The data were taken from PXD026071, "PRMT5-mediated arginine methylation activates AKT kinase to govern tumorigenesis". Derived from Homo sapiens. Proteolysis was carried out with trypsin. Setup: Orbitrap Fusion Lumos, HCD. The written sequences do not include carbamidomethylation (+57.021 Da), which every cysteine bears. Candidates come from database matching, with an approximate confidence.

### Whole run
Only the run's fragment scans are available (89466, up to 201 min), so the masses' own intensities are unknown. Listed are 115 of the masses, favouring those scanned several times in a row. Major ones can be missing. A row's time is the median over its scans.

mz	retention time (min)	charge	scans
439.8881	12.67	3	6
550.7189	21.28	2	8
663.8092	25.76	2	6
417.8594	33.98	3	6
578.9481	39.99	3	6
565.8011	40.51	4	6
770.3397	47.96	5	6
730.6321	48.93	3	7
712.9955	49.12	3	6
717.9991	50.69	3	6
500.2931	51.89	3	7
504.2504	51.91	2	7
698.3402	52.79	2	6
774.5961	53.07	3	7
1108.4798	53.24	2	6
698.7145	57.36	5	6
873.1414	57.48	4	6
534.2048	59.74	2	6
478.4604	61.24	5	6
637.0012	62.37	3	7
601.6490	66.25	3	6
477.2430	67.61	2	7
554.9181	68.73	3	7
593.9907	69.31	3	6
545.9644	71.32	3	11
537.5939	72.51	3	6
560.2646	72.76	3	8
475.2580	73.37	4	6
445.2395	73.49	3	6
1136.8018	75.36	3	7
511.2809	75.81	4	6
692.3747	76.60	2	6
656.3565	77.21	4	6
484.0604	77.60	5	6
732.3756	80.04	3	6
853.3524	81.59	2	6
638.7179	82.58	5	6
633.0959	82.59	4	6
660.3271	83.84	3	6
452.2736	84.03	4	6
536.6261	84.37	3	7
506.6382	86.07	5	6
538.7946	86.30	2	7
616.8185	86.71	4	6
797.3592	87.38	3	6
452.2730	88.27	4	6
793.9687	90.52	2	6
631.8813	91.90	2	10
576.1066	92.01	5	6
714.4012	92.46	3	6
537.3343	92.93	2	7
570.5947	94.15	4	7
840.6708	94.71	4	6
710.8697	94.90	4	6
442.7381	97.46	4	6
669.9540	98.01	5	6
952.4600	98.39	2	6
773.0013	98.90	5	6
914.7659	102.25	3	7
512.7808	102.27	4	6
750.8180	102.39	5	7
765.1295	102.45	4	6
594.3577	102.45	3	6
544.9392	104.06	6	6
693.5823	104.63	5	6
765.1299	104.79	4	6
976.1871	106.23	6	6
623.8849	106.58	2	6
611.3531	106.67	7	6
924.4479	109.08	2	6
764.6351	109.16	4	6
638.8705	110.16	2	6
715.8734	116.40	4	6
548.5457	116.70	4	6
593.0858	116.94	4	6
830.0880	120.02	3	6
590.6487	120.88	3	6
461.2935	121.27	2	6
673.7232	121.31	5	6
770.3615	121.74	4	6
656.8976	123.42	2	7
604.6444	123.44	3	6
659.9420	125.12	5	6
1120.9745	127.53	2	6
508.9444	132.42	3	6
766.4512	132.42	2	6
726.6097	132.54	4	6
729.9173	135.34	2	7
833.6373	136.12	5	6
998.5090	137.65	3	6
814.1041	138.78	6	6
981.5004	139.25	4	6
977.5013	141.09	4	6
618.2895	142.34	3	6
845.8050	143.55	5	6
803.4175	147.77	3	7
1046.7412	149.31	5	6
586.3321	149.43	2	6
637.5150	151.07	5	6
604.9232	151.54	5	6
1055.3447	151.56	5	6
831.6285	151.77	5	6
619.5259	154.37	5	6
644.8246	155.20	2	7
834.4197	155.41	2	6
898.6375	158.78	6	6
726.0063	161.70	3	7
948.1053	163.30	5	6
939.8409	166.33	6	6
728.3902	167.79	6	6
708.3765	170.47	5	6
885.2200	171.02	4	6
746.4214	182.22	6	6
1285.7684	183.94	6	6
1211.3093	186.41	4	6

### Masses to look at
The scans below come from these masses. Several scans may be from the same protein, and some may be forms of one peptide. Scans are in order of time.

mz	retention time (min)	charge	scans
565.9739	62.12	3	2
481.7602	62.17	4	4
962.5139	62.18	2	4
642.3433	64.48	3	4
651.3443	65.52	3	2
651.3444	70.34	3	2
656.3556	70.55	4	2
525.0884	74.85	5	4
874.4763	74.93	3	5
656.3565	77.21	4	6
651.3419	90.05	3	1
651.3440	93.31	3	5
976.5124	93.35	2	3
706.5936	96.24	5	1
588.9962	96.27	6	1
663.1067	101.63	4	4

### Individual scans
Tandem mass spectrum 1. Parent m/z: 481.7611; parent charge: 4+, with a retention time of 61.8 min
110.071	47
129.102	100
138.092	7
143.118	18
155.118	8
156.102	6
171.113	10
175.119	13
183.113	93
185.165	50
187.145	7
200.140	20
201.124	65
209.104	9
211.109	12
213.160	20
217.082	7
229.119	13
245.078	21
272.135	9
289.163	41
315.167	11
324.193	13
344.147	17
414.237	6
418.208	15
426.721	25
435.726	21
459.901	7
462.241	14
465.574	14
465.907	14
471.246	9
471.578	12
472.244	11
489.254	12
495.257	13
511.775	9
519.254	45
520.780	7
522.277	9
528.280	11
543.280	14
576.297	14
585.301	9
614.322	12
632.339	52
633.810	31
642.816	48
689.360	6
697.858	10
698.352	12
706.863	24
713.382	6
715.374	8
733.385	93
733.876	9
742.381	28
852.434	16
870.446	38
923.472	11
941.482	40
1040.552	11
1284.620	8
Proposed peptide: EVIVAKDEVAHTLTENR
Reliability: very high
Protein: RAC-alpha serine/threonine-protein kinase (AKT1, P31749)
Ion assignments:
y1: 175.119
y2: 289.163
y3: 418.208
y4: 519.254
y5: 632.339
y6: 733.385
y7: 870.446
y7^2+: 435.726
y8: 941.482
y8^2+: 471.246
y9: 1040.552
y9^2+: 520.780
y10^2+: 585.301
y11: 1284.620
y11^2+: 642.816
y12^2+: 706.863
y12^3+: 471.578
y13^2+: 742.381
y13^3+: 495.257
y14^3+: 528.280
b2: 229.119
y2-17: 272.135
y5-18: 614.322
y6-18: 715.374
y7-18: 852.434
y7-18^2+: 426.721
y8-18: 923.472
y8-18^2+: 462.241
y9-18^2+: 511.775
y10-18^2+: 576.297
y11-18^2+: 633.810
y12-18^2+: 697.858
y12-17^2+: 698.352
b2-18: 211.109
b3-18: 324.193
a2: 201.124
int VA-28: 143.118
int VA: 171.113
int VI-28: 185.165
int AK: 200.140
int AH: 209.104
int VI: 213.160
int DE-28: 217.082
int DE: 245.078
int AKD: 315.167
int DEV: 344.147
int VAKD: 414.237
int KDEV: 472.244
imm. H: 110.071

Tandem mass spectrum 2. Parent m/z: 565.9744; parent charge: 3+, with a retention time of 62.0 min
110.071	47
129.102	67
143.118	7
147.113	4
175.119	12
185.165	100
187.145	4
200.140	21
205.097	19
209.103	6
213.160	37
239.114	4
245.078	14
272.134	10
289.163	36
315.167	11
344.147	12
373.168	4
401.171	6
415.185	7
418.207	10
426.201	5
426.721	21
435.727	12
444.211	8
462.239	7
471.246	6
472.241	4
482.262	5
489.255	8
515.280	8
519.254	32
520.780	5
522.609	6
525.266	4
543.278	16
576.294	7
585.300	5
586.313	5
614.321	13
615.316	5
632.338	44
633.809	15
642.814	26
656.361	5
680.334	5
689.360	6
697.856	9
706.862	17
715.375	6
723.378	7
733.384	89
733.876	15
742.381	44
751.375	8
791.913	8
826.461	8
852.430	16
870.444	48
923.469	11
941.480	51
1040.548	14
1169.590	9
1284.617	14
Compared with scan 1, the neutral mass is about 228.11 Da lighter. Shared peaks include scan 1's y8^2+, y9, y9^2+, y10^2+, y11, y11^2+, y12^2+ and y13^2+.
Proposed peptide: IVAKDEVAHTLTENR
Reliability: very high
Protein: RAC-alpha serine/threonine-protein kinase (AKT1, P31749)
Ion assignments:
y1: 175.119
y2: 289.163
y3: 418.207
y4: 519.254
y5: 632.338
y6: 733.384
y7: 870.444
y7^2+: 435.727
y8: 941.480
y8^2+: 471.246
y9: 1040.548
y9^2+: 520.780
y10: 1169.590
y10^2+: 585.300
y11: 1284.617
y11^2+: 642.814
y12^2+: 706.862
y13^2+: 742.381
y14^2+: 791.913
b2: 213.160
b6: 656.361
b8: 826.461
b9^2+: 482.262
y2-17: 272.134
y5-18: 614.321
y5-17: 615.316
y6-18: 715.375
y7-18: 852.430
y7-18^2+: 426.721
y8-18: 923.469
y8-18^2+: 462.239
y10-18^2+: 576.294
y11-18^2+: 633.809
y12-18^2+: 697.856
y13-17^2+: 733.876
a2: 185.165
int AK: 200.140
int AH: 209.103
int HT: 239.114
int DE: 245.078
int AKD: 315.167
int DEV: 344.147
int DEVA: 415.185
int AKDE: 444.211
int KDEV: 472.241
imm. H: 110.071

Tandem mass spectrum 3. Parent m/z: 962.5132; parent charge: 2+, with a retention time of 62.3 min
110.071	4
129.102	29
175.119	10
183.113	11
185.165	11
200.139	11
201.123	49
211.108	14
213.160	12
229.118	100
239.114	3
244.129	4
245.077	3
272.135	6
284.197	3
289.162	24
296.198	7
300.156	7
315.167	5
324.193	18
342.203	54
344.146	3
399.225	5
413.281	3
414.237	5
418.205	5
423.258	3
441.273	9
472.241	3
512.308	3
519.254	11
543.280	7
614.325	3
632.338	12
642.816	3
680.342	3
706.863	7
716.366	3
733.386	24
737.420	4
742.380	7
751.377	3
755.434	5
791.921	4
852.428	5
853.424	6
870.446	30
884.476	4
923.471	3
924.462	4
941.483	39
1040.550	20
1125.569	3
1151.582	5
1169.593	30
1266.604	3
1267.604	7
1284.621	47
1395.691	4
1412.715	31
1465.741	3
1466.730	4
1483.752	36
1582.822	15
The same neutral mass as scan 1, at another charge. Recurring here: that scan's y6, y7, y8, y9, y11, y11^2+, y12^2+ and y13^2+.
Proposed peptide: EVIVAKDEVAHTLTENR
Reliability: very high
Protein: RAC-alpha serine/threonine-protein kinase (AKT1, P31749)
Ion assignments:
y1: 175.119
y2: 289.162
y3: 418.205
y4: 519.254
y5: 632.338
y6: 733.386
y7: 870.446
y8: 941.483
y9: 1040.550
y10: 1169.593
y11: 1284.621
y11^2+: 642.816
y12: 1412.715
y12^2+: 706.863
y13: 1483.752
y13^2+: 742.380
y14: 1582.822
y14^2+: 791.921
b2: 229.118
b3: 342.203
b4: 441.273
b5: 512.308
b7: 755.434
b8: 884.476
y2-17: 272.135
y5-18: 614.325
y6-17: 716.366
y7-18: 852.428
y7-17: 853.424
y8-18: 923.471
y8-17: 924.462
y10-18: 1151.582
y11-18: 1266.604
y11-17: 1267.604
y12-17: 1395.691
y13-18: 1465.741
y13-17: 1466.730
b2-18: 211.108
b3-18: 324.193
b4-18: 423.258
b7-18: 737.420
a2: 201.123
int VI-28: 185.165
int AK: 200.139
int VI: 213.160
int HT: 239.114
int KD: 244.129
int DE: 245.077
int IVA: 284.197
int EVA: 300.156
int AKD: 315.167
int DEV: 344.146
int VAKD: 414.237
int KDEV: 472.241
imm. H: 110.071

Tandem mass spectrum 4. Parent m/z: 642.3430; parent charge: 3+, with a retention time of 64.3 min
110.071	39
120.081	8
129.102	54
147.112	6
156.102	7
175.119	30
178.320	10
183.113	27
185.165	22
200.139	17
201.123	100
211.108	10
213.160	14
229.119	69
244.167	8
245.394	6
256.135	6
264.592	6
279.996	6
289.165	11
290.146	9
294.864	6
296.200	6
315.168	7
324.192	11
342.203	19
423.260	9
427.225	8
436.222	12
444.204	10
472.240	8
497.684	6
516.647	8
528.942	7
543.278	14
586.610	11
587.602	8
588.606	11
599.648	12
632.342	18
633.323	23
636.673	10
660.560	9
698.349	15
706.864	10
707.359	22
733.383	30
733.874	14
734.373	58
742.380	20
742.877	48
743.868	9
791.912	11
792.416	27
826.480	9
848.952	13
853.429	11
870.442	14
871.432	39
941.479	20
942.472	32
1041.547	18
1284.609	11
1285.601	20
Compared with scan 1, this peptide measures about 0.99 Da heavier. Recurring here: that scan's b2 and y1. Shifted by that mass, divided by the ion's charge: scan 1's y2 to 290.146, y5 to 633.323, y6 to 734.373, y7 to 871.432, y7^2+ to 436.222.
Proposed peptide: EVIVAKDEVAHTLTEN(deam)R
Reliability: high
Protein: RAC-alpha serine/threonine-protein kinase (AKT1, P31749)
Ion assignments:
y1: 175.119
y2: 290.146
y5: 633.323
y6: 734.373
y7: 871.432
y7^2+: 436.222
y8: 942.472
y9: 1041.547
y11: 1285.601
y12^2+: 707.359
y13^2+: 742.877
y14^2+: 792.416
y15^2+: 848.952
b2: 229.119
b3: 342.203
y7-18: 853.429
y12-18^2+: 698.349
y13-18^2+: 733.874
b2-18: 211.108
b3-18: 324.192
b4-18: 423.260
a2: 201.123
prec-17^3+: 636.673
int VI-28: 185.165
int AK: 200.139
int VI: 213.160
int AKD: 315.168
int KDEV: 472.240
imm. H: 110.071

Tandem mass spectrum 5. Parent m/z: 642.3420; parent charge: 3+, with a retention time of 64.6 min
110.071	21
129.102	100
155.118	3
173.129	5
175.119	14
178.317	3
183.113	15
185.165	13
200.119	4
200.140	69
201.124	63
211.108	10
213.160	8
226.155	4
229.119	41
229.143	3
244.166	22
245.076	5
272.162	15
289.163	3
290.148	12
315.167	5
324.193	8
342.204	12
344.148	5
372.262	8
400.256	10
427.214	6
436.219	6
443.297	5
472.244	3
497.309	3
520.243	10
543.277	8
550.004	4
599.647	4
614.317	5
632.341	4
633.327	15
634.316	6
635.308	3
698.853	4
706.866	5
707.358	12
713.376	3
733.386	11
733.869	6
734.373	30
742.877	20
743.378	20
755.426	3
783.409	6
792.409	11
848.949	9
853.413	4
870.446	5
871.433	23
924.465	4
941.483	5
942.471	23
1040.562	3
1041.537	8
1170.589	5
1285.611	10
Same precursor as scan 4 and at about the same time. Shared peaks include scan 4's y7^2+, y8, y9, y11, y12^2+, y13^2+, y14^2+ and y15^2+.
Proposed peptide: EVIVAKDEVAHTLTEN(deam)R
Reliability: very high
Protein: RAC-alpha serine/threonine-protein kinase (AKT1, P31749)
Ion assignments:
y1: 175.119
y2: 290.148
y4: 520.243
y5: 633.327
y6: 734.373
y7: 871.433
y7^2+: 436.219
y8: 942.471
y9: 1041.537
y10: 1170.589
y11: 1285.611
y12^2+: 707.358
y13^2+: 742.877
y14^2+: 792.409
y15^2+: 848.949
b2: 229.119
b3: 342.204
b7: 755.426
y7-18: 853.413
y7-18^2+: 427.214
y8-18: 924.465
y12-17^2+: 698.853
y13-18^2+: 733.869
y14-18^2+: 783.409
b2-18: 211.108
b3-18: 324.193
a2: 201.124
int VI-28: 185.165
int AK: 200.140
int VI: 213.160
int AKD: 315.167
int DEV: 344.148
int KDEV: 472.244
imm. H: 110.071
y13^2+ iso1: 743.378

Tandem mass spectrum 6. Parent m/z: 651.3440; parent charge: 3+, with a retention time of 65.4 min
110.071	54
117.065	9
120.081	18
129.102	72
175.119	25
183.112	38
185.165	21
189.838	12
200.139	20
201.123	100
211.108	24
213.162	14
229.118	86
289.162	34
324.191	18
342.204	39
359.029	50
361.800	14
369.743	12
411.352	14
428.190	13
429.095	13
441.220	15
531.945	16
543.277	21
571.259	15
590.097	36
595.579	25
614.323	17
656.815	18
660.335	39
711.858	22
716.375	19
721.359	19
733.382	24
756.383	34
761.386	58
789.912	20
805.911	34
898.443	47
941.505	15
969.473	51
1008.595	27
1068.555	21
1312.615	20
Relative to scan 1, the neutral mass is about 27.99 Da heavier. Shared peaks include that scan's b2, y1 and y2. Shifted by that mass: that scan's y5 to 660.335, y6 to 761.386, y7 to 898.443, y8 to 969.473, y9 to 1068.555.
Proposed peptide: EVIVAKDEVAHTLT(fo)ENR
Reliability: moderate
Protein: RAC-alpha serine/threonine-protein kinase (AKT1, P31749), if the peptide is right
Ion assignments:
y1: 175.119
y2: 289.162
y5: 660.335
y6: 761.386
y7: 898.443
y8: 969.473
y9: 1068.555
y11: 1312.615
y11^2+: 656.815
y13^2+: 756.383
y14^2+: 805.911
b2: 229.118
b3: 342.204
y12-18^2+: 711.858
b2-18: 211.108
b3-18: 324.191
a2: 201.123
int VI-28: 185.165
int AK: 200.139
int VI: 213.162
imm. H: 110.071

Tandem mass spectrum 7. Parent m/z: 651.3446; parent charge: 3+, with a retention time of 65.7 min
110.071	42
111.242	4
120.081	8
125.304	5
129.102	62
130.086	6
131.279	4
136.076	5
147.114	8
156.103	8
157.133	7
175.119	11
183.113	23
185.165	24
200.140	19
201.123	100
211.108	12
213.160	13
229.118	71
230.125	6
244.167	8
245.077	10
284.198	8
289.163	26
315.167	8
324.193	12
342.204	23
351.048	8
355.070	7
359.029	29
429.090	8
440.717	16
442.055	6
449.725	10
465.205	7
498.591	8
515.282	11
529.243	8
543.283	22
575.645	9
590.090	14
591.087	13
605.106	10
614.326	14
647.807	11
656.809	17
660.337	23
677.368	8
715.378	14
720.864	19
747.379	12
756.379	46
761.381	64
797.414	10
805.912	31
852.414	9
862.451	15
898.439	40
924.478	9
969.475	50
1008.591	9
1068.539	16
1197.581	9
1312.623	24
Compared with scan 1, this peptide measures about 28.00 Da heavier. The peaks in common include that scan's b2, y1 and y2. Shifted by that mass, divided by the ion's charge: scan 1's y5 to 660.337, y6 to 761.381, y7 to 898.439, y7^2+ to 449.725, y8 to 969.475.
Proposed peptide: EVIVAKDEVAHTLT(fo)ENR
Reliability: high
Protein: RAC-alpha serine/threonine-protein kinase (AKT1, P31749)
Ion assignments:
y1: 175.119
y2: 289.163
y5: 660.337
y6: 761.381
y7: 898.439
y7^2+: 449.725
y8: 969.475
y9: 1068.539
y10: 1197.581
y11: 1312.623
y11^2+: 656.809
y12^2+: 720.864
y13^2+: 756.379
y14^2+: 805.912
y15^2+: 862.451
b2: 229.118
b3: 342.204
y4-18: 529.243
y7-18^2+: 440.717
y11-18^2+: 647.807
y13-18^2+: 747.379
b2-18: 211.108
b3-18: 324.193
a2: 201.123
int VI-28: 185.165
int AK: 200.140
int VI: 213.160
int DE: 245.077
int IVA: 284.198
int AKD: 315.167
imm. H: 110.071

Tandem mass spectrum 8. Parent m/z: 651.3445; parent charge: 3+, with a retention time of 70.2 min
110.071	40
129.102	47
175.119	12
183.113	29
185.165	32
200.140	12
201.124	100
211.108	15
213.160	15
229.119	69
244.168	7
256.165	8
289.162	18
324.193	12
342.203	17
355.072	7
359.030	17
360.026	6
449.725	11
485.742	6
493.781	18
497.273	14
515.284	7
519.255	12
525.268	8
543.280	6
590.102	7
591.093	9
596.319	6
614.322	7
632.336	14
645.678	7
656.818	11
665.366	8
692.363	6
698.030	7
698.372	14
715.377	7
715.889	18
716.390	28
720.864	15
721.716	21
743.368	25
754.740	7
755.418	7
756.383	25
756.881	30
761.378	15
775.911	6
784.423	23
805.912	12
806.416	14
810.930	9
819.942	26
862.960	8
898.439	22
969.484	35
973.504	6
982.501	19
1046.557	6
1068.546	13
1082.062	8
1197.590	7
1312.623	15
Same precursor as scan 7, but 5 min later. A modification may sit on another residue here, which would move the fragments between the two sites. Shared peaks include that scan's y8, y9, y10, y11, y11^2+, y12^2+, y13^2+ and y14^2+.
Proposed peptide: EVIVAKDEVAHT(fo)LTENR
Reliability: high
Protein: RAC-alpha serine/threonine-protein kinase (AKT1, P31749)
Ion assignments:
y1: 175.119
y2: 289.162
y4: 519.255
y5: 632.336
y6: 761.378
y7: 898.439
y7^2+: 449.725
y8: 969.484
y9: 1068.546
y10: 1197.590
y11: 1312.623
y11^2+: 656.818
y12^2+: 720.864
y13^2+: 756.383
y14^2+: 805.912
b2: 229.119
b3: 342.203
b7: 755.418
b11^2+: 596.319
y5-18: 614.322
y6-18: 743.368
b2-18: 211.108
b3-18: 324.193
a2: 201.124
prec-17^3+: 645.678
int VI-28: 185.165
int AK: 200.140
int VI: 213.160
imm. H: 110.071
y13^2+ iso1: 756.881
y14^2+ iso1: 806.416

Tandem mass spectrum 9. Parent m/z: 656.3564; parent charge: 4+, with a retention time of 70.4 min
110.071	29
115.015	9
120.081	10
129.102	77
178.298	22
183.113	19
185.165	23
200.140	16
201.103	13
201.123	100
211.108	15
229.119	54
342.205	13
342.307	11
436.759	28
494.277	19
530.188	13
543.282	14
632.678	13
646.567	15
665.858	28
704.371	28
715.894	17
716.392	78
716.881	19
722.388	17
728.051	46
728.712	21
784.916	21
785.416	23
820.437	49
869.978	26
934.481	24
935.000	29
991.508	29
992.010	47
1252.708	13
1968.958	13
Compared with scan 4, this peptide measures about 697.39 Da heavier. Recurring here: scan 4's b2 and b3. Moved by the same mass, divided by the ion's charge: that scan's y7^2+ to 784.916 (y13^2+ here).
Proposed peptide: EVIVAKDEVAHTLTEN(deam)RVLQNSR
Reliability: high
Protein: RAC-alpha serine/threonine-protein kinase (AKT1, P31749)
Ion assignments:
y6: 716.392
y7^2+: 436.759
y8^2+: 494.277
y11^2+: 665.858
y13^2+: 784.916
y14^2+: 820.437
y15^2+: 869.978
y16^2+: 934.481
y17^2+: 992.010
y18^3+: 704.371
y19^3+: 728.051
b2: 229.119
b3: 342.205
b2-18: 211.108
a2: 201.123
int AK: 200.140
imm. H: 110.071
y13^2+ iso1: 785.416

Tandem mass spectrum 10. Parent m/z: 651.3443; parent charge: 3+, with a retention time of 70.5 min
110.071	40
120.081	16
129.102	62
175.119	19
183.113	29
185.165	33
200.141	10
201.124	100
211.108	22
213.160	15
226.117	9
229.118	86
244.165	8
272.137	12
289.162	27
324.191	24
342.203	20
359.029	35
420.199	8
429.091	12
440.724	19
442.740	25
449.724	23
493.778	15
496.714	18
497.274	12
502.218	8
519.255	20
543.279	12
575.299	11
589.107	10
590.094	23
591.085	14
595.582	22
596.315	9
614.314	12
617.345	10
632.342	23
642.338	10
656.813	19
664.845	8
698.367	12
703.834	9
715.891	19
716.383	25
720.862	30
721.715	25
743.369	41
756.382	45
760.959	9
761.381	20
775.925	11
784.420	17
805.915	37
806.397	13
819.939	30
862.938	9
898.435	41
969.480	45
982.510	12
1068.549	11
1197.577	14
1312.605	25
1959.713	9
The same precursor as scan 8 and at about the same time. Shared peaks include that scan's y8, y9, y10, y11, y11^2+, y12^2+, y13^2+ and y14^2+.
Proposed peptide: EVIVAKDEVAHT(fo)LTENR
Reliability: high
Protein: RAC-alpha serine/threonine-protein kinase (AKT1, P31749)
Ion assignments:
y1: 175.119
y2: 289.162
y4: 519.255
y5: 632.342
y6: 761.381
y7: 898.435
y7^2+: 449.724
y8: 969.480
y9: 1068.549
y10: 1197.577
y11: 1312.605
y11^2+: 656.813
y12^2+: 720.862
y13^2+: 756.382
y14^2+: 805.915
b2: 229.118
b3: 342.203
b8^2+: 442.740
b11^2+: 596.315
y2-17: 272.137
y4-17: 502.218
y6-18: 743.369
y7-18^2+: 440.724
b2-18: 211.108
b3-18: 324.191
a2: 201.124
int VI-28: 185.165
int AK: 200.141
int VI: 213.160
imm. H: 110.071

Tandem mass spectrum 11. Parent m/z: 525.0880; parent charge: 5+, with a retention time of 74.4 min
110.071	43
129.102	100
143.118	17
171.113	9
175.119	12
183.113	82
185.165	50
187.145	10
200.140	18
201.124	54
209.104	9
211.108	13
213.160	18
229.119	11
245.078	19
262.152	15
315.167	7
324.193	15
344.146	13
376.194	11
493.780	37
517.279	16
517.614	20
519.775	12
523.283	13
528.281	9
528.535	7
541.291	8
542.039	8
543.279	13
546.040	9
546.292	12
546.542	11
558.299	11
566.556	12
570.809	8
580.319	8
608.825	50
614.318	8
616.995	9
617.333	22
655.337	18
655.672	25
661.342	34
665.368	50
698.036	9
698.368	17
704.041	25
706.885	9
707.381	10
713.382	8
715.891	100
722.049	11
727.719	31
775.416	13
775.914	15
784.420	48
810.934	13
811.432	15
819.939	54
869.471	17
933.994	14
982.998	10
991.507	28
Against scan 9, the neutral mass is about 0.99 Da lighter. Recurring here: scan 9's b2. Moved by the same mass, divided by the ion's charge: scan 9's y8^2+ to 493.780, y11^2+ to 665.368, y13^2+ to 784.420, y14^2+ to 819.939, y15^2+ to 869.471.
Proposed peptide: EVIVAKDEVAHTLTENRVLQNSR
Reliability: very high
Protein: RAC-alpha serine/threonine-protein kinase (AKT1, P31749)
Ion assignments:
y1: 175.119
y2: 262.152
y3: 376.194
y5: 617.333
y8^2+: 493.780
y9^2+: 558.299
y10^2+: 608.825
y11^2+: 665.368
y12^2+: 715.891
y13^2+: 784.420
y13^3+: 523.283
y14^2+: 819.939
y15^2+: 869.471
y16^2+: 933.994
y17^2+: 991.507
y17^3+: 661.342
y18^3+: 704.041
y19^3+: 727.719
b2: 229.119
y12-18^2+: 706.885
y12-17^2+: 707.381
y13-18^2+: 775.416
y13-17^2+: 775.914
y14-18^2+: 810.934
y14-17^2+: 811.432
y17-17^2+: 982.998
b2-18: 211.108
b3-18: 324.193
a2: 201.124
int VA-28: 143.118
int VA: 171.113
int VI-28: 185.165
int AK: 200.140
int AH: 209.104
int VI: 213.160
int DE: 245.078
int AKD: 315.167
int DEV: 344.146
imm. H: 110.071

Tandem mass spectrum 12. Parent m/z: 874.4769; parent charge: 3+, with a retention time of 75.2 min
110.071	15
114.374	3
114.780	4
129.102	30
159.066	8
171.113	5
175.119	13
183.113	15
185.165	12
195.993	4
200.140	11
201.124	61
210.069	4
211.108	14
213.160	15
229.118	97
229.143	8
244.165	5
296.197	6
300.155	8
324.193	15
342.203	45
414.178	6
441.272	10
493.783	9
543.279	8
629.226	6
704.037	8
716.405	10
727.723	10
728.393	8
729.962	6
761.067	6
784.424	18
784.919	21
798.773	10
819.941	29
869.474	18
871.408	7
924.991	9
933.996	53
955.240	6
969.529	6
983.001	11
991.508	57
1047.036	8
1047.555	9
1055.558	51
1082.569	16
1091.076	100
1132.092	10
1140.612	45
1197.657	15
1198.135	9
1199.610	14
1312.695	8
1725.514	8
The same neutral mass as scan 11, in a different charge state. The peaks in common include scan 11's b2, y1, y8^2+, y13^2+, y14^2+, y15^2+, y16^2+ and y17^2+.
Proposed peptide: EVIVAKDEVAHTLTENRVLQNSR
Reliability: very high
Protein: RAC-alpha serine/threonine-protein kinase (AKT1, P31749)
Ion assignments:
y1: 175.119
y6: 716.405
y8^2+: 493.783
y13^2+: 784.424
y14^2+: 819.941
y15^2+: 869.474
y16^2+: 933.996
y17^2+: 991.508
y18^2+: 1055.558
y19^2+: 1091.076
y20^2+: 1140.612
b2: 229.118
b3: 342.203
b4: 441.272
y8-17: 969.529
y10-17: 1199.610
y11-17: 1312.695
y16-18^2+: 924.991
y17-17^2+: 983.001
y18-17^2+: 1047.036
y19-17^2+: 1082.569
y20-17^2+: 1132.092
b2-18: 211.108
b3-18: 324.193
a2: 201.124
int VA: 171.113
int VI-28: 185.165
int AK: 200.140
int VI: 213.160
int EVA: 300.155
imm. H: 110.071
y13^2+ iso1: 784.919

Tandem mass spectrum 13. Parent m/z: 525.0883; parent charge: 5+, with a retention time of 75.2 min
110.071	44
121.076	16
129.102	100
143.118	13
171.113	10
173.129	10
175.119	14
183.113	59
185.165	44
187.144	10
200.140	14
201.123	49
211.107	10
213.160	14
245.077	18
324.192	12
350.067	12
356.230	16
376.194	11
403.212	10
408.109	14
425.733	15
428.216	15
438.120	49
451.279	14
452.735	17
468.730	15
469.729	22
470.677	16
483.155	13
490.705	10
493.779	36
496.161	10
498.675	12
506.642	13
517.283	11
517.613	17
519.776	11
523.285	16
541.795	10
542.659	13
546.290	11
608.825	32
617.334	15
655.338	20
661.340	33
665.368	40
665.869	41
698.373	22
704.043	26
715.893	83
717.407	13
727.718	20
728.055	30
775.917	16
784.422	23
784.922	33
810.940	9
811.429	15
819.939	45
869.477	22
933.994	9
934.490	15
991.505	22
The same precursor as scan 11. Shared peaks include that scan's y13^3+, y14^2+, y15^2+, y16^2+, y17^2+, y17^3+, y18^3+ and y19^3+.
Proposed peptide: EVIVAKDEVAHTLTENRVLQNSR
Reliability: very high
Protein: RAC-alpha serine/threonine-protein kinase (AKT1, P31749)
Ion assignments:
y1: 175.119
y3: 376.194
y5: 617.334
y8^2+: 493.779
y10^2+: 608.825
y11^2+: 665.368
y12^2+: 715.893
y13^2+: 784.422
y13^3+: 523.285
y14^2+: 819.939
y15^2+: 869.477
y16^2+: 933.994
y17^2+: 991.505
y17^3+: 661.340
y18^3+: 704.043
y19^3+: 727.718
y13-17^2+: 775.917
y14-18^2+: 810.940
y14-17^2+: 811.429
b2-18: 211.107
b3-18: 324.192
a2: 201.123
int VA-28: 143.118
int VA: 171.113
int VI-28: 185.165
int AK: 200.140
int VI: 213.160
int DE: 245.077
imm. H: 110.071
y11^2+ iso1: 665.869
y19^3+ iso1: 728.055
y13^2+ iso1: 784.922
y16^2+ iso1: 934.490

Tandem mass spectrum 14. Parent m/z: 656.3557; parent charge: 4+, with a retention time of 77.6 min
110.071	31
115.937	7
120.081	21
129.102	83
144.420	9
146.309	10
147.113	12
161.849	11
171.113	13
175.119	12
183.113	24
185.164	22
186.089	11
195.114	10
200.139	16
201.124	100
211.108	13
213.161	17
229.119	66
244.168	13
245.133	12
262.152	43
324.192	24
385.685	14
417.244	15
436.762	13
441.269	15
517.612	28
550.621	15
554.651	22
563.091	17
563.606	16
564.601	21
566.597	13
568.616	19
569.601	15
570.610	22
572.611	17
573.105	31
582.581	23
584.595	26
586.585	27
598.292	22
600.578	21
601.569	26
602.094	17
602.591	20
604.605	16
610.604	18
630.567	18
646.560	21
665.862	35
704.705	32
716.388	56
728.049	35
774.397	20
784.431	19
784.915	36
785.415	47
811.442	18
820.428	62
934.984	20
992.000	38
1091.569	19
The same precursor as scan 9, but 7 min later. A modification may sit on another residue here, which would move the fragments between the two sites. The peaks in common include that scan's b2, y11^2+, y13^2+, y14^2+, y17^2+ and y19^3+.
Proposed peptide: EVIVAKDEVAHTLTENRVLQN(deam)SR
Reliability: low
Close rivals: EVIVAKDEVAHTLTEN(deam)RVLQNSR - very low
The fragments leave the site open.
Protein: RAC-alpha serine/threonine-protein kinase (AKT1, P31749)
Ion assignments (top candidate):
y1: 175.119
y2: 262.152
y11^2+: 665.862
y12^2+: 716.388
y13^2+: 784.915
y14^2+: 820.428
y17^2+: 992.000
y19^2+: 1091.569
y19^3+: 728.049
b2: 229.119
b4: 441.269
b2-18: 211.108
b3-18: 324.192
a2: 201.124
imm. H: 110.071
y13^2+ iso1: 785.415

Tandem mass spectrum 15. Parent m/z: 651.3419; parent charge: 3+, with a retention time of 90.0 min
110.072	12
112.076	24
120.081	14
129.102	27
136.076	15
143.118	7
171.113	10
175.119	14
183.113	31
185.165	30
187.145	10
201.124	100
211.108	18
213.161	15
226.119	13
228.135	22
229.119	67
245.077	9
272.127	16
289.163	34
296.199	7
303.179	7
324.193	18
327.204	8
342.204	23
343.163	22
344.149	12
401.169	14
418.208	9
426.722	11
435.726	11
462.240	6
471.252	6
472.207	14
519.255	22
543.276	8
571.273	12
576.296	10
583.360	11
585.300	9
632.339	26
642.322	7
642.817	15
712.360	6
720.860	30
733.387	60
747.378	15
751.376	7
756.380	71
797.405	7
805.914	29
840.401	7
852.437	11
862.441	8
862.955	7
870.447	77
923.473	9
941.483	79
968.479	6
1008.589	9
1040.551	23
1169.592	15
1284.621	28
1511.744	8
Same precursor as scan 10, but 20 min later. A modification may sit on another residue here, which would move the fragments between the two sites. The peaks in common include that scan's b3, y1, y2, y4, y5, y12^2+, y13^2+ and y14^2+.
Proposed peptide: EVIVAK(fo)DEVAHTLTENR
Reliability: high
Protein: RAC-alpha serine/threonine-protein kinase (AKT1, P31749)
Ion assignments:
y1: 175.119
y2: 289.163
y3: 418.208
y4: 519.255
y5: 632.339
y6: 733.387
y7: 870.447
y7^2+: 435.726
y8: 941.483
y9: 1040.551
y10: 1169.592
y10^2+: 585.300
y11: 1284.621
y11^2+: 642.817
y12^2+: 720.860
y13: 1511.744
y13^2+: 756.380
y14^2+: 805.914
b2: 229.119
b3: 342.204
y7-18: 852.437
y7-18^2+: 426.722
y8-18: 923.473
y8-18^2+: 462.240
y10-18^2+: 576.296
y13-18^2+: 747.378
y14-17^2+: 797.405
b2-18: 211.108
b3-18: 324.193
a2: 201.124
int VA-28: 143.118
int VA: 171.113
int VI-28: 185.165
int VI: 213.161
int AK(fo): 228.135
int DE: 245.077
int K(fo)D: 272.127
int VAK(fo): 327.204
int AK(fo)D: 343.163
int DEV: 344.149
int K(fo)DE: 401.169
int AK(fo)DE: 472.207
imm. H: 110.072

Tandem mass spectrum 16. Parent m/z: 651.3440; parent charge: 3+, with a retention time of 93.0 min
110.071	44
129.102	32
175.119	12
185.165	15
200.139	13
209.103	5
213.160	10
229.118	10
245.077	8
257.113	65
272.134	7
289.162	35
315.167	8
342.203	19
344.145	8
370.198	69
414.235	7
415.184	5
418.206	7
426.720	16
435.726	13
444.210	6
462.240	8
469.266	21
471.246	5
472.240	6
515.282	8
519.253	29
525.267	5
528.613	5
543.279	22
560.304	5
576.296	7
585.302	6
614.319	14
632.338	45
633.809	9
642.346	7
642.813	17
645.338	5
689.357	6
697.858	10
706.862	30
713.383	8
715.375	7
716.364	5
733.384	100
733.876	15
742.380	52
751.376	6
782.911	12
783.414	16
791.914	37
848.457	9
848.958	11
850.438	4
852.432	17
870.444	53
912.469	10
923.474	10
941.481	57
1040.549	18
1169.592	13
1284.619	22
The same precursor as scan 10, but 23 min later. A modification may sit on another residue here, which would move the fragments between the two sites. Shared peaks include scan 10's y1, y2, y4 and y5.
Proposed peptide: (fo)-EVIVAKDEVAHTLTENR
Reliability: high
Protein: RAC-alpha serine/threonine-protein kinase (AKT1, P31749)
Ion assignments:
y1: 175.119
y2: 289.162
y3: 418.206
y4: 519.253
y5: 632.338
y6: 733.384
y7: 870.444
y7^2+: 435.726
y8: 941.481
y8^2+: 471.246
y9: 1040.549
y10: 1169.592
y10^2+: 585.302
y11: 1284.619
y11^2+: 642.813
y12^2+: 706.862
y13^2+: 742.380
y14^2+: 791.914
y15^2+: 848.457
b2: 257.113
b3: 370.198
b4: 469.266
b8: 912.469
y2-17: 272.134
y6-18: 715.375
y6-17: 716.364
y7-18: 852.432
y7-18^2+: 426.720
y8-18: 923.474
y8-18^2+: 462.240
y10-18^2+: 576.296
y11-18^2+: 633.809
y12-18^2+: 697.858
y14-18^2+: 782.911
a2: 229.118
a3: 342.203
prec-18^3+: 645.338
int VI-28: 185.165
int AK: 200.139
int AH: 209.103
int VI: 213.160
int DE: 245.077
int AKD: 315.167
int DEV: 344.145
int VAKD: 414.235
int DEVA: 415.184
int AKDE: 444.210
int KDEV: 472.240
imm. H: 110.071
y14-18^2+ iso1: 783.414
y15^2+ iso1: 848.958

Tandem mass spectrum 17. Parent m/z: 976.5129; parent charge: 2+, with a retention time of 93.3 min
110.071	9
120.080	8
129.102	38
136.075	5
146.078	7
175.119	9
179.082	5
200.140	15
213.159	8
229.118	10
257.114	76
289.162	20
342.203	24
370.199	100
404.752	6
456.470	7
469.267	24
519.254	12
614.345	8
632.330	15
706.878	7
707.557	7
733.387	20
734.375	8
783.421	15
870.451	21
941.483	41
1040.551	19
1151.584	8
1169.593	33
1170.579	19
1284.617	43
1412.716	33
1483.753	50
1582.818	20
The same neutral mass as scan 10, in a different charge state, but 23 min later. A modification may sit on another residue here, which would move the fragments between the two sites. The peaks in common include that scan's y1, y2 and y4.
Proposed peptide: (fo)-EVIVAKDEVAHTLTENR
Reliability: high
Protein: RAC-alpha serine/threonine-protein kinase (AKT1, P31749)
Ion assignments:
y1: 175.119
y2: 289.162
y4: 519.254
y6: 733.387
y7: 870.451
y8: 941.483
y9: 1040.551
y10: 1169.593
y11: 1284.617
y12: 1412.716
y13: 1483.753
y14: 1582.818
b2: 257.114
b3: 370.199
b4: 469.267
b7: 783.421
y10-18: 1151.584
a2: 229.118
a3: 342.203
int AK: 200.140
int VI: 213.159
imm. H: 110.071

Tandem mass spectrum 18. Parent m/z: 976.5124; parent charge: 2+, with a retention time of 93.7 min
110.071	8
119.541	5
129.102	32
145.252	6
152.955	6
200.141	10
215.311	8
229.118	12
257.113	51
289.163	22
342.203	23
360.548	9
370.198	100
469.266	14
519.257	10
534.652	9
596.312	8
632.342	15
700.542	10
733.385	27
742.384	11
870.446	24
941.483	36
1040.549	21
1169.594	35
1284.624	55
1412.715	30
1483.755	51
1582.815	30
The same neutral mass as scan 16, at another charge. The peaks in common include that scan's y5, y6, y7, y8, y9, y10, y11 and y13^2+.
Proposed peptide: (fo)-EVIVAKDEVAHTLTENR
Reliability: high
Protein: RAC-alpha serine/threonine-protein kinase (AKT1, P31749)
Ion assignments:
y2: 289.163
y4: 519.257
y5: 632.342
y6: 733.385
y7: 870.446
y8: 941.483
y9: 1040.549
y10: 1169.594
y11: 1284.624
y12: 1412.715
y13: 1483.755
y13^2+: 742.384
y14: 1582.815
b2: 257.113
b3: 370.198
b4: 469.266
a2: 229.118
a3: 342.203
int AK: 200.141
imm. H: 110.071

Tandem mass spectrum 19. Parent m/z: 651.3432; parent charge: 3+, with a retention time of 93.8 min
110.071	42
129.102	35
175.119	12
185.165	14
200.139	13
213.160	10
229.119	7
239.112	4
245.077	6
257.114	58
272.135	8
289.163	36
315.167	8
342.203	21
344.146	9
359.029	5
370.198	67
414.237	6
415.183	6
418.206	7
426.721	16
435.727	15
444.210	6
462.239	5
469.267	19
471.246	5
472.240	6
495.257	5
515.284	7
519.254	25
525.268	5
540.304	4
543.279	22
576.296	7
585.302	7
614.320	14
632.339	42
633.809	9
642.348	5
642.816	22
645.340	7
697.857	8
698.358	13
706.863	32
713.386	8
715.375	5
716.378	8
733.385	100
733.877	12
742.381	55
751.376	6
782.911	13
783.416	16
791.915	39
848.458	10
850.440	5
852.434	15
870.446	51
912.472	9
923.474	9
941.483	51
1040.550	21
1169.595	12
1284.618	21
The same precursor as scan 16. Recurring here: that scan's y10, y10^2+, y11, y11^2+, y12^2+, y13^2+, y14^2+ and y15^2+.
Proposed peptide: (fo)-EVIVAKDEVAHTLTENR
Reliability: high
Protein: RAC-alpha serine/threonine-protein kinase (AKT1, P31749)
Ion assignments:
y1: 175.119
y2: 289.163
y3: 418.206
y4: 519.254
y5: 632.339
y6: 733.385
y7: 870.446
y7^2+: 435.727
y8: 941.483
y8^2+: 471.246
y9: 1040.550
y10: 1169.595
y10^2+: 585.302
y11: 1284.618
y11^2+: 642.816
y12^2+: 706.863
y13^2+: 742.381
y14^2+: 791.915
y15^2+: 848.458
b2: 257.114
b3: 370.198
b4: 469.267
b5: 540.304
b8: 912.472
y2-17: 272.135
y6-18: 715.375
y7-18: 852.434
y7-18^2+: 426.721
y8-18: 923.474
y8-18^2+: 462.239
y10-18^2+: 576.296
y11-18^2+: 633.809
y12-18^2+: 697.857
y14-18^2+: 782.911
a2: 229.119
a3: 342.203
prec-18^3+: 645.340
int VI-28: 185.165
int AK: 200.139
int VI: 213.160
int DE: 245.077
int AKD: 315.167
int DEV: 344.146
int VAKD: 414.237
int DEVA: 415.183
int AKDE: 444.210
int KDEV: 472.240
imm. H: 110.071
y12-18^2+ iso1: 698.358
y14-18^2+ iso1: 783.416

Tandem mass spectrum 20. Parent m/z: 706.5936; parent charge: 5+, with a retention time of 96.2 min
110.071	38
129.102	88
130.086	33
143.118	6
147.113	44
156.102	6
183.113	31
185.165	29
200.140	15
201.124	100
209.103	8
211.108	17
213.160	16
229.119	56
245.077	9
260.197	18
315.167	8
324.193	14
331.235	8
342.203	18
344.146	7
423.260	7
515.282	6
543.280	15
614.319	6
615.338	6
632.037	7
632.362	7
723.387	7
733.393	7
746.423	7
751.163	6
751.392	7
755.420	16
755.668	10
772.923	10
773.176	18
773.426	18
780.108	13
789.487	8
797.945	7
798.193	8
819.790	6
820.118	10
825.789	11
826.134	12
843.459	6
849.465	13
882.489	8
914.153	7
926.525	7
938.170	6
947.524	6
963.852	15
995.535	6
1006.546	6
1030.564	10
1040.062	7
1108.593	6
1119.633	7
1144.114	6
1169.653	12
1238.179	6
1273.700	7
Relative to scan 12, the neutral mass is about 907.52 Da heavier. Recurring here: scan 12's b2 and b3. Shifted by that mass, divided by the ion's charge: that scan's y13^2+ to 1238.179 (y21^2+ here), y14^2+ to 1273.700 (y22^2+ here).
Proposed peptide: EVIVAKDEVAHTLTENRVLQNSRHPFLTALK
Reliability: very high
Protein: RAC-alpha serine/threonine-protein kinase (AKT1, P31749)
Ion assignments:
y1: 147.113
y2: 260.197
y3: 331.235
y7: 789.487
y16^3+: 632.037
y19^3+: 746.423
y20^2+: 1169.653
y20^3+: 780.108
y21^2+: 1238.179
y21^3+: 825.789
y22^2+: 1273.700
y22^3+: 849.465
y23^3+: 882.489
y25^3+: 963.852
y26^3+: 1006.546
b2: 229.119
b3: 342.203
b7: 755.420
b24^3+: 914.153
b26^3+: 995.535
y1-18: 129.102
y1-17: 130.086
b2-18: 211.108
b3-18: 324.193
b4-18: 423.260
a2: 201.124
int VI-28: 185.165
int AK: 200.140
int AH: 209.103
int VI: 213.160
int DE: 245.077
int AKD: 315.167
int DEV: 344.146
imm. H: 110.071

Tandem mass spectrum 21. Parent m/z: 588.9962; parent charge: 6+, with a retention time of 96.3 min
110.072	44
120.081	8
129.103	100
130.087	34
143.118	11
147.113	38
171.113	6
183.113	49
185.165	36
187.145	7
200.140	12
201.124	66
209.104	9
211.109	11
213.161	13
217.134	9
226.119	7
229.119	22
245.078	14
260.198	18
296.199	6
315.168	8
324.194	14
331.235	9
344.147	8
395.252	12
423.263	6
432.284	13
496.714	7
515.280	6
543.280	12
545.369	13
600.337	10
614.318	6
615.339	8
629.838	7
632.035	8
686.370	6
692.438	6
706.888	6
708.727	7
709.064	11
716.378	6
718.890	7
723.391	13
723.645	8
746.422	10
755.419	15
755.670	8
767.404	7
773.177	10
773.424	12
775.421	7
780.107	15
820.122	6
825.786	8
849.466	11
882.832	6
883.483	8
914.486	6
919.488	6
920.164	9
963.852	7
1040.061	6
The same neutral mass as scan 20, at another charge and at about the same time. Recurring here: that scan's y2, y3, y16^3+, y19^3+, y20^3+, y21^3+, y22^3+ and y25^3+.
Proposed peptide: EVIVAKDEVAHTLTENRVLQNSRHPFLTALK
Reliability: very high
Protein: RAC-alpha serine/threonine-protein kinase (AKT1, P31749)
Ion assignments:
y1: 147.113
y2: 260.198
y3: 331.235
y4: 432.284
y5: 545.369
y6: 692.438
y7^2+: 395.252
y16^3+: 632.035
y18^3+: 708.727
y19^3+: 746.422
y20^3+: 780.107
y21^3+: 825.786
y22^3+: 849.466
y25^3+: 963.852
b2: 229.119
y1-18: 129.103
y1-17: 130.087
b2-18: 211.109
b3-18: 324.194
b4-18: 423.263
a2: 201.124
int VA-28: 143.118
int VA: 171.113
int VI-28: 185.165
int AK: 200.140
int AH: 209.104
int VI: 213.161
int DE: 245.078
int AKD: 315.168
int DEV: 344.147
imm. H: 110.072
imm. F: 120.081
y18^3+ iso1: 709.064

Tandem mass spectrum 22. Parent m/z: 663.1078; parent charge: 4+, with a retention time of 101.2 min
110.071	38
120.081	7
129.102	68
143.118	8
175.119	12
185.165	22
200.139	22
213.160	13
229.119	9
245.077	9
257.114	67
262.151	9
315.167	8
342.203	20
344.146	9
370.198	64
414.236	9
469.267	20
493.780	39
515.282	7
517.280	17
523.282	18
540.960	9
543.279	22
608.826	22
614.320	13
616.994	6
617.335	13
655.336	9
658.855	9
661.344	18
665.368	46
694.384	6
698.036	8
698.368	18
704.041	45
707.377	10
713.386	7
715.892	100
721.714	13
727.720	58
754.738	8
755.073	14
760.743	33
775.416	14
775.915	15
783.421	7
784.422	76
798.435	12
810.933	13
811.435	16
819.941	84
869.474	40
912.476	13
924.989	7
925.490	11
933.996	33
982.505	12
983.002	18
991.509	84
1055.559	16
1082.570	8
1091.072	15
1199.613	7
Against scan 12, this peptide measures about 27.99 Da heavier. Shared peaks include that scan's y8^2+, y13^2+, y14^2+, y15^2+, y16^2+, y17^2+, y18^2+ and y19^2+. Shifted by that mass: scan 12's b2 to 257.114, b3 to 370.198, b4 to 469.267.
Proposed peptide: (fo)-EVIVAKDEVAHTLTENRVLQNSR
Reliability: high
Protein: RAC-alpha serine/threonine-protein kinase (AKT1, P31749)
Ion assignments:
y1: 175.119
y2: 262.151
y5: 617.335
y8^2+: 493.780
y10^2+: 608.826
y11^2+: 665.368
y12^2+: 715.892
y13^2+: 784.422
y13^3+: 523.282
y14^2+: 819.941
y15^2+: 869.474
y16^2+: 933.996
y17^2+: 991.509
y17^3+: 661.344
y18^2+: 1055.559
y18^3+: 704.041
y19^2+: 1091.072
y19^3+: 727.720
y20^3+: 760.743
y21^3+: 798.435
b2: 257.114
b3: 370.198
b4: 469.267
b7: 783.421
b8: 912.476
b10: 1082.570
y10-17: 1199.613
y12-17^2+: 707.377
y13-18^2+: 775.416
y13-17^2+: 775.915
y14-18^2+: 810.933
y16-18^2+: 924.989
y16-17^2+: 925.490
y17-18^2+: 982.505
y17-17^2+: 983.002
a2: 229.119
a3: 342.203
prec-17^4+: 658.855
int VI-28: 185.165
int AK: 200.139
int VI: 213.160
int DE: 245.077
int AKD: 315.167
int DEV: 344.146
int VAKD: 414.236
imm. H: 110.071
y14-18^2+ iso1: 811.435

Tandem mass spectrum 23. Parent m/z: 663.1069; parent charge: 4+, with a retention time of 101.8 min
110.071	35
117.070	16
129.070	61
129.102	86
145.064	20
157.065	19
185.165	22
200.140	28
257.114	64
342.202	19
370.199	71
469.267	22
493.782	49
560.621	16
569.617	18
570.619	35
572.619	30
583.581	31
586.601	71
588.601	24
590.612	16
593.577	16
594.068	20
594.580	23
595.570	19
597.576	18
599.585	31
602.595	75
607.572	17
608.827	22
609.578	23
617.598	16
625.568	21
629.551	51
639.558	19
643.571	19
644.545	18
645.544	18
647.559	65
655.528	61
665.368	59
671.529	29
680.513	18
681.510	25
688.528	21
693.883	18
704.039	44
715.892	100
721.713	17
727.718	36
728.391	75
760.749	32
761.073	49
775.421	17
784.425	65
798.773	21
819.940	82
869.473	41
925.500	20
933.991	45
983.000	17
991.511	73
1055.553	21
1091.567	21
Same precursor as scan 22. The peaks in common include scan 22's y14^2+, y15^2+, y16^2+, y17^2+, y18^2+, y18^3+, y19^3+ and y20^3+.
Proposed peptide: (fo)-EVIVAKDEVAHTLTENRVLQNSR
Reliability: moderate
Protein: RAC-alpha serine/threonine-protein kinase (AKT1, P31749), if the peptide is right
Ion assignments:
y8^2+: 493.782
y10^2+: 608.827
y11^2+: 665.368
y12^2+: 715.892
y13^2+: 784.425
y14^2+: 819.940
y15^2+: 869.473
y16^2+: 933.991
y17^2+: 991.511
y18^2+: 1055.553
y18^3+: 704.039
y19^3+: 727.718
y20^3+: 760.749
b2: 257.114
b3: 370.199
b4: 469.267
y13-18^2+: 775.421
y17-17^2+: 983.000
a3: 342.202
int AK: 200.140
imm. H: 110.071

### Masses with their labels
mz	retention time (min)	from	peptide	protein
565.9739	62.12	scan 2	IVAKDEVAHTLTENR	AKT1
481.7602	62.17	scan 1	EVIVAKDEVAHTLTENR	AKT1
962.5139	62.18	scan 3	EVIVAKDEVAHTLTENR	AKT1
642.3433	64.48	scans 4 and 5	EVIVAKDEVAHTLTEN(deam)R	AKT1
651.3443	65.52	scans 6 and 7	EVIVAKDEVAHTLT(fo)ENR	AKT1
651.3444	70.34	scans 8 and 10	EVIVAKDEVAHT(fo)LTENR	AKT1
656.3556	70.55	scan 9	EVIVAKDEVAHTLTEN(deam)RVLQNSR	AKT1
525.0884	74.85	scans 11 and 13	EVIVAKDEVAHTLTENRVLQNSR	AKT1
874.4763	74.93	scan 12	EVIVAKDEVAHTLTENRVLQNSR	AKT1
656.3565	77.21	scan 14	EVIVAKDEVAHTLTENRVLQN(deam)SR (site uncertain)	AKT1
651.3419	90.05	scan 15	EVIVAK(fo)DEVAHTLTENR	AKT1
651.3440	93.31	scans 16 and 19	(fo)-EVIVAKDEVAHTLTENR	AKT1
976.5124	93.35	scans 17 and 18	(fo)-EVIVAKDEVAHTLTENR	AKT1
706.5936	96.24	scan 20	EVIVAKDEVAHTLTENRVLQNSRHPFLTALK	AKT1
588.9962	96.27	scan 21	EVIVAKDEVAHTLTENRVLQNSRHPFLTALK	AKT1
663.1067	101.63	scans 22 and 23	(fo)-EVIVAKDEVAHTLTENRVLQNSR	AKT1

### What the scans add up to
- Scans 1, 2, 3, 4, 5, 7, 8, 9, 10, 11, 12, 13, 14, 15, 16, 17, 18, 19, 20, 21 and 22: 4 peptides of RAC-alpha serine/threonine-protein kinase (AKT1, P31749). These scans cover residues 184-214 of its 480 residues. Scans 6 and 23 may belong here too.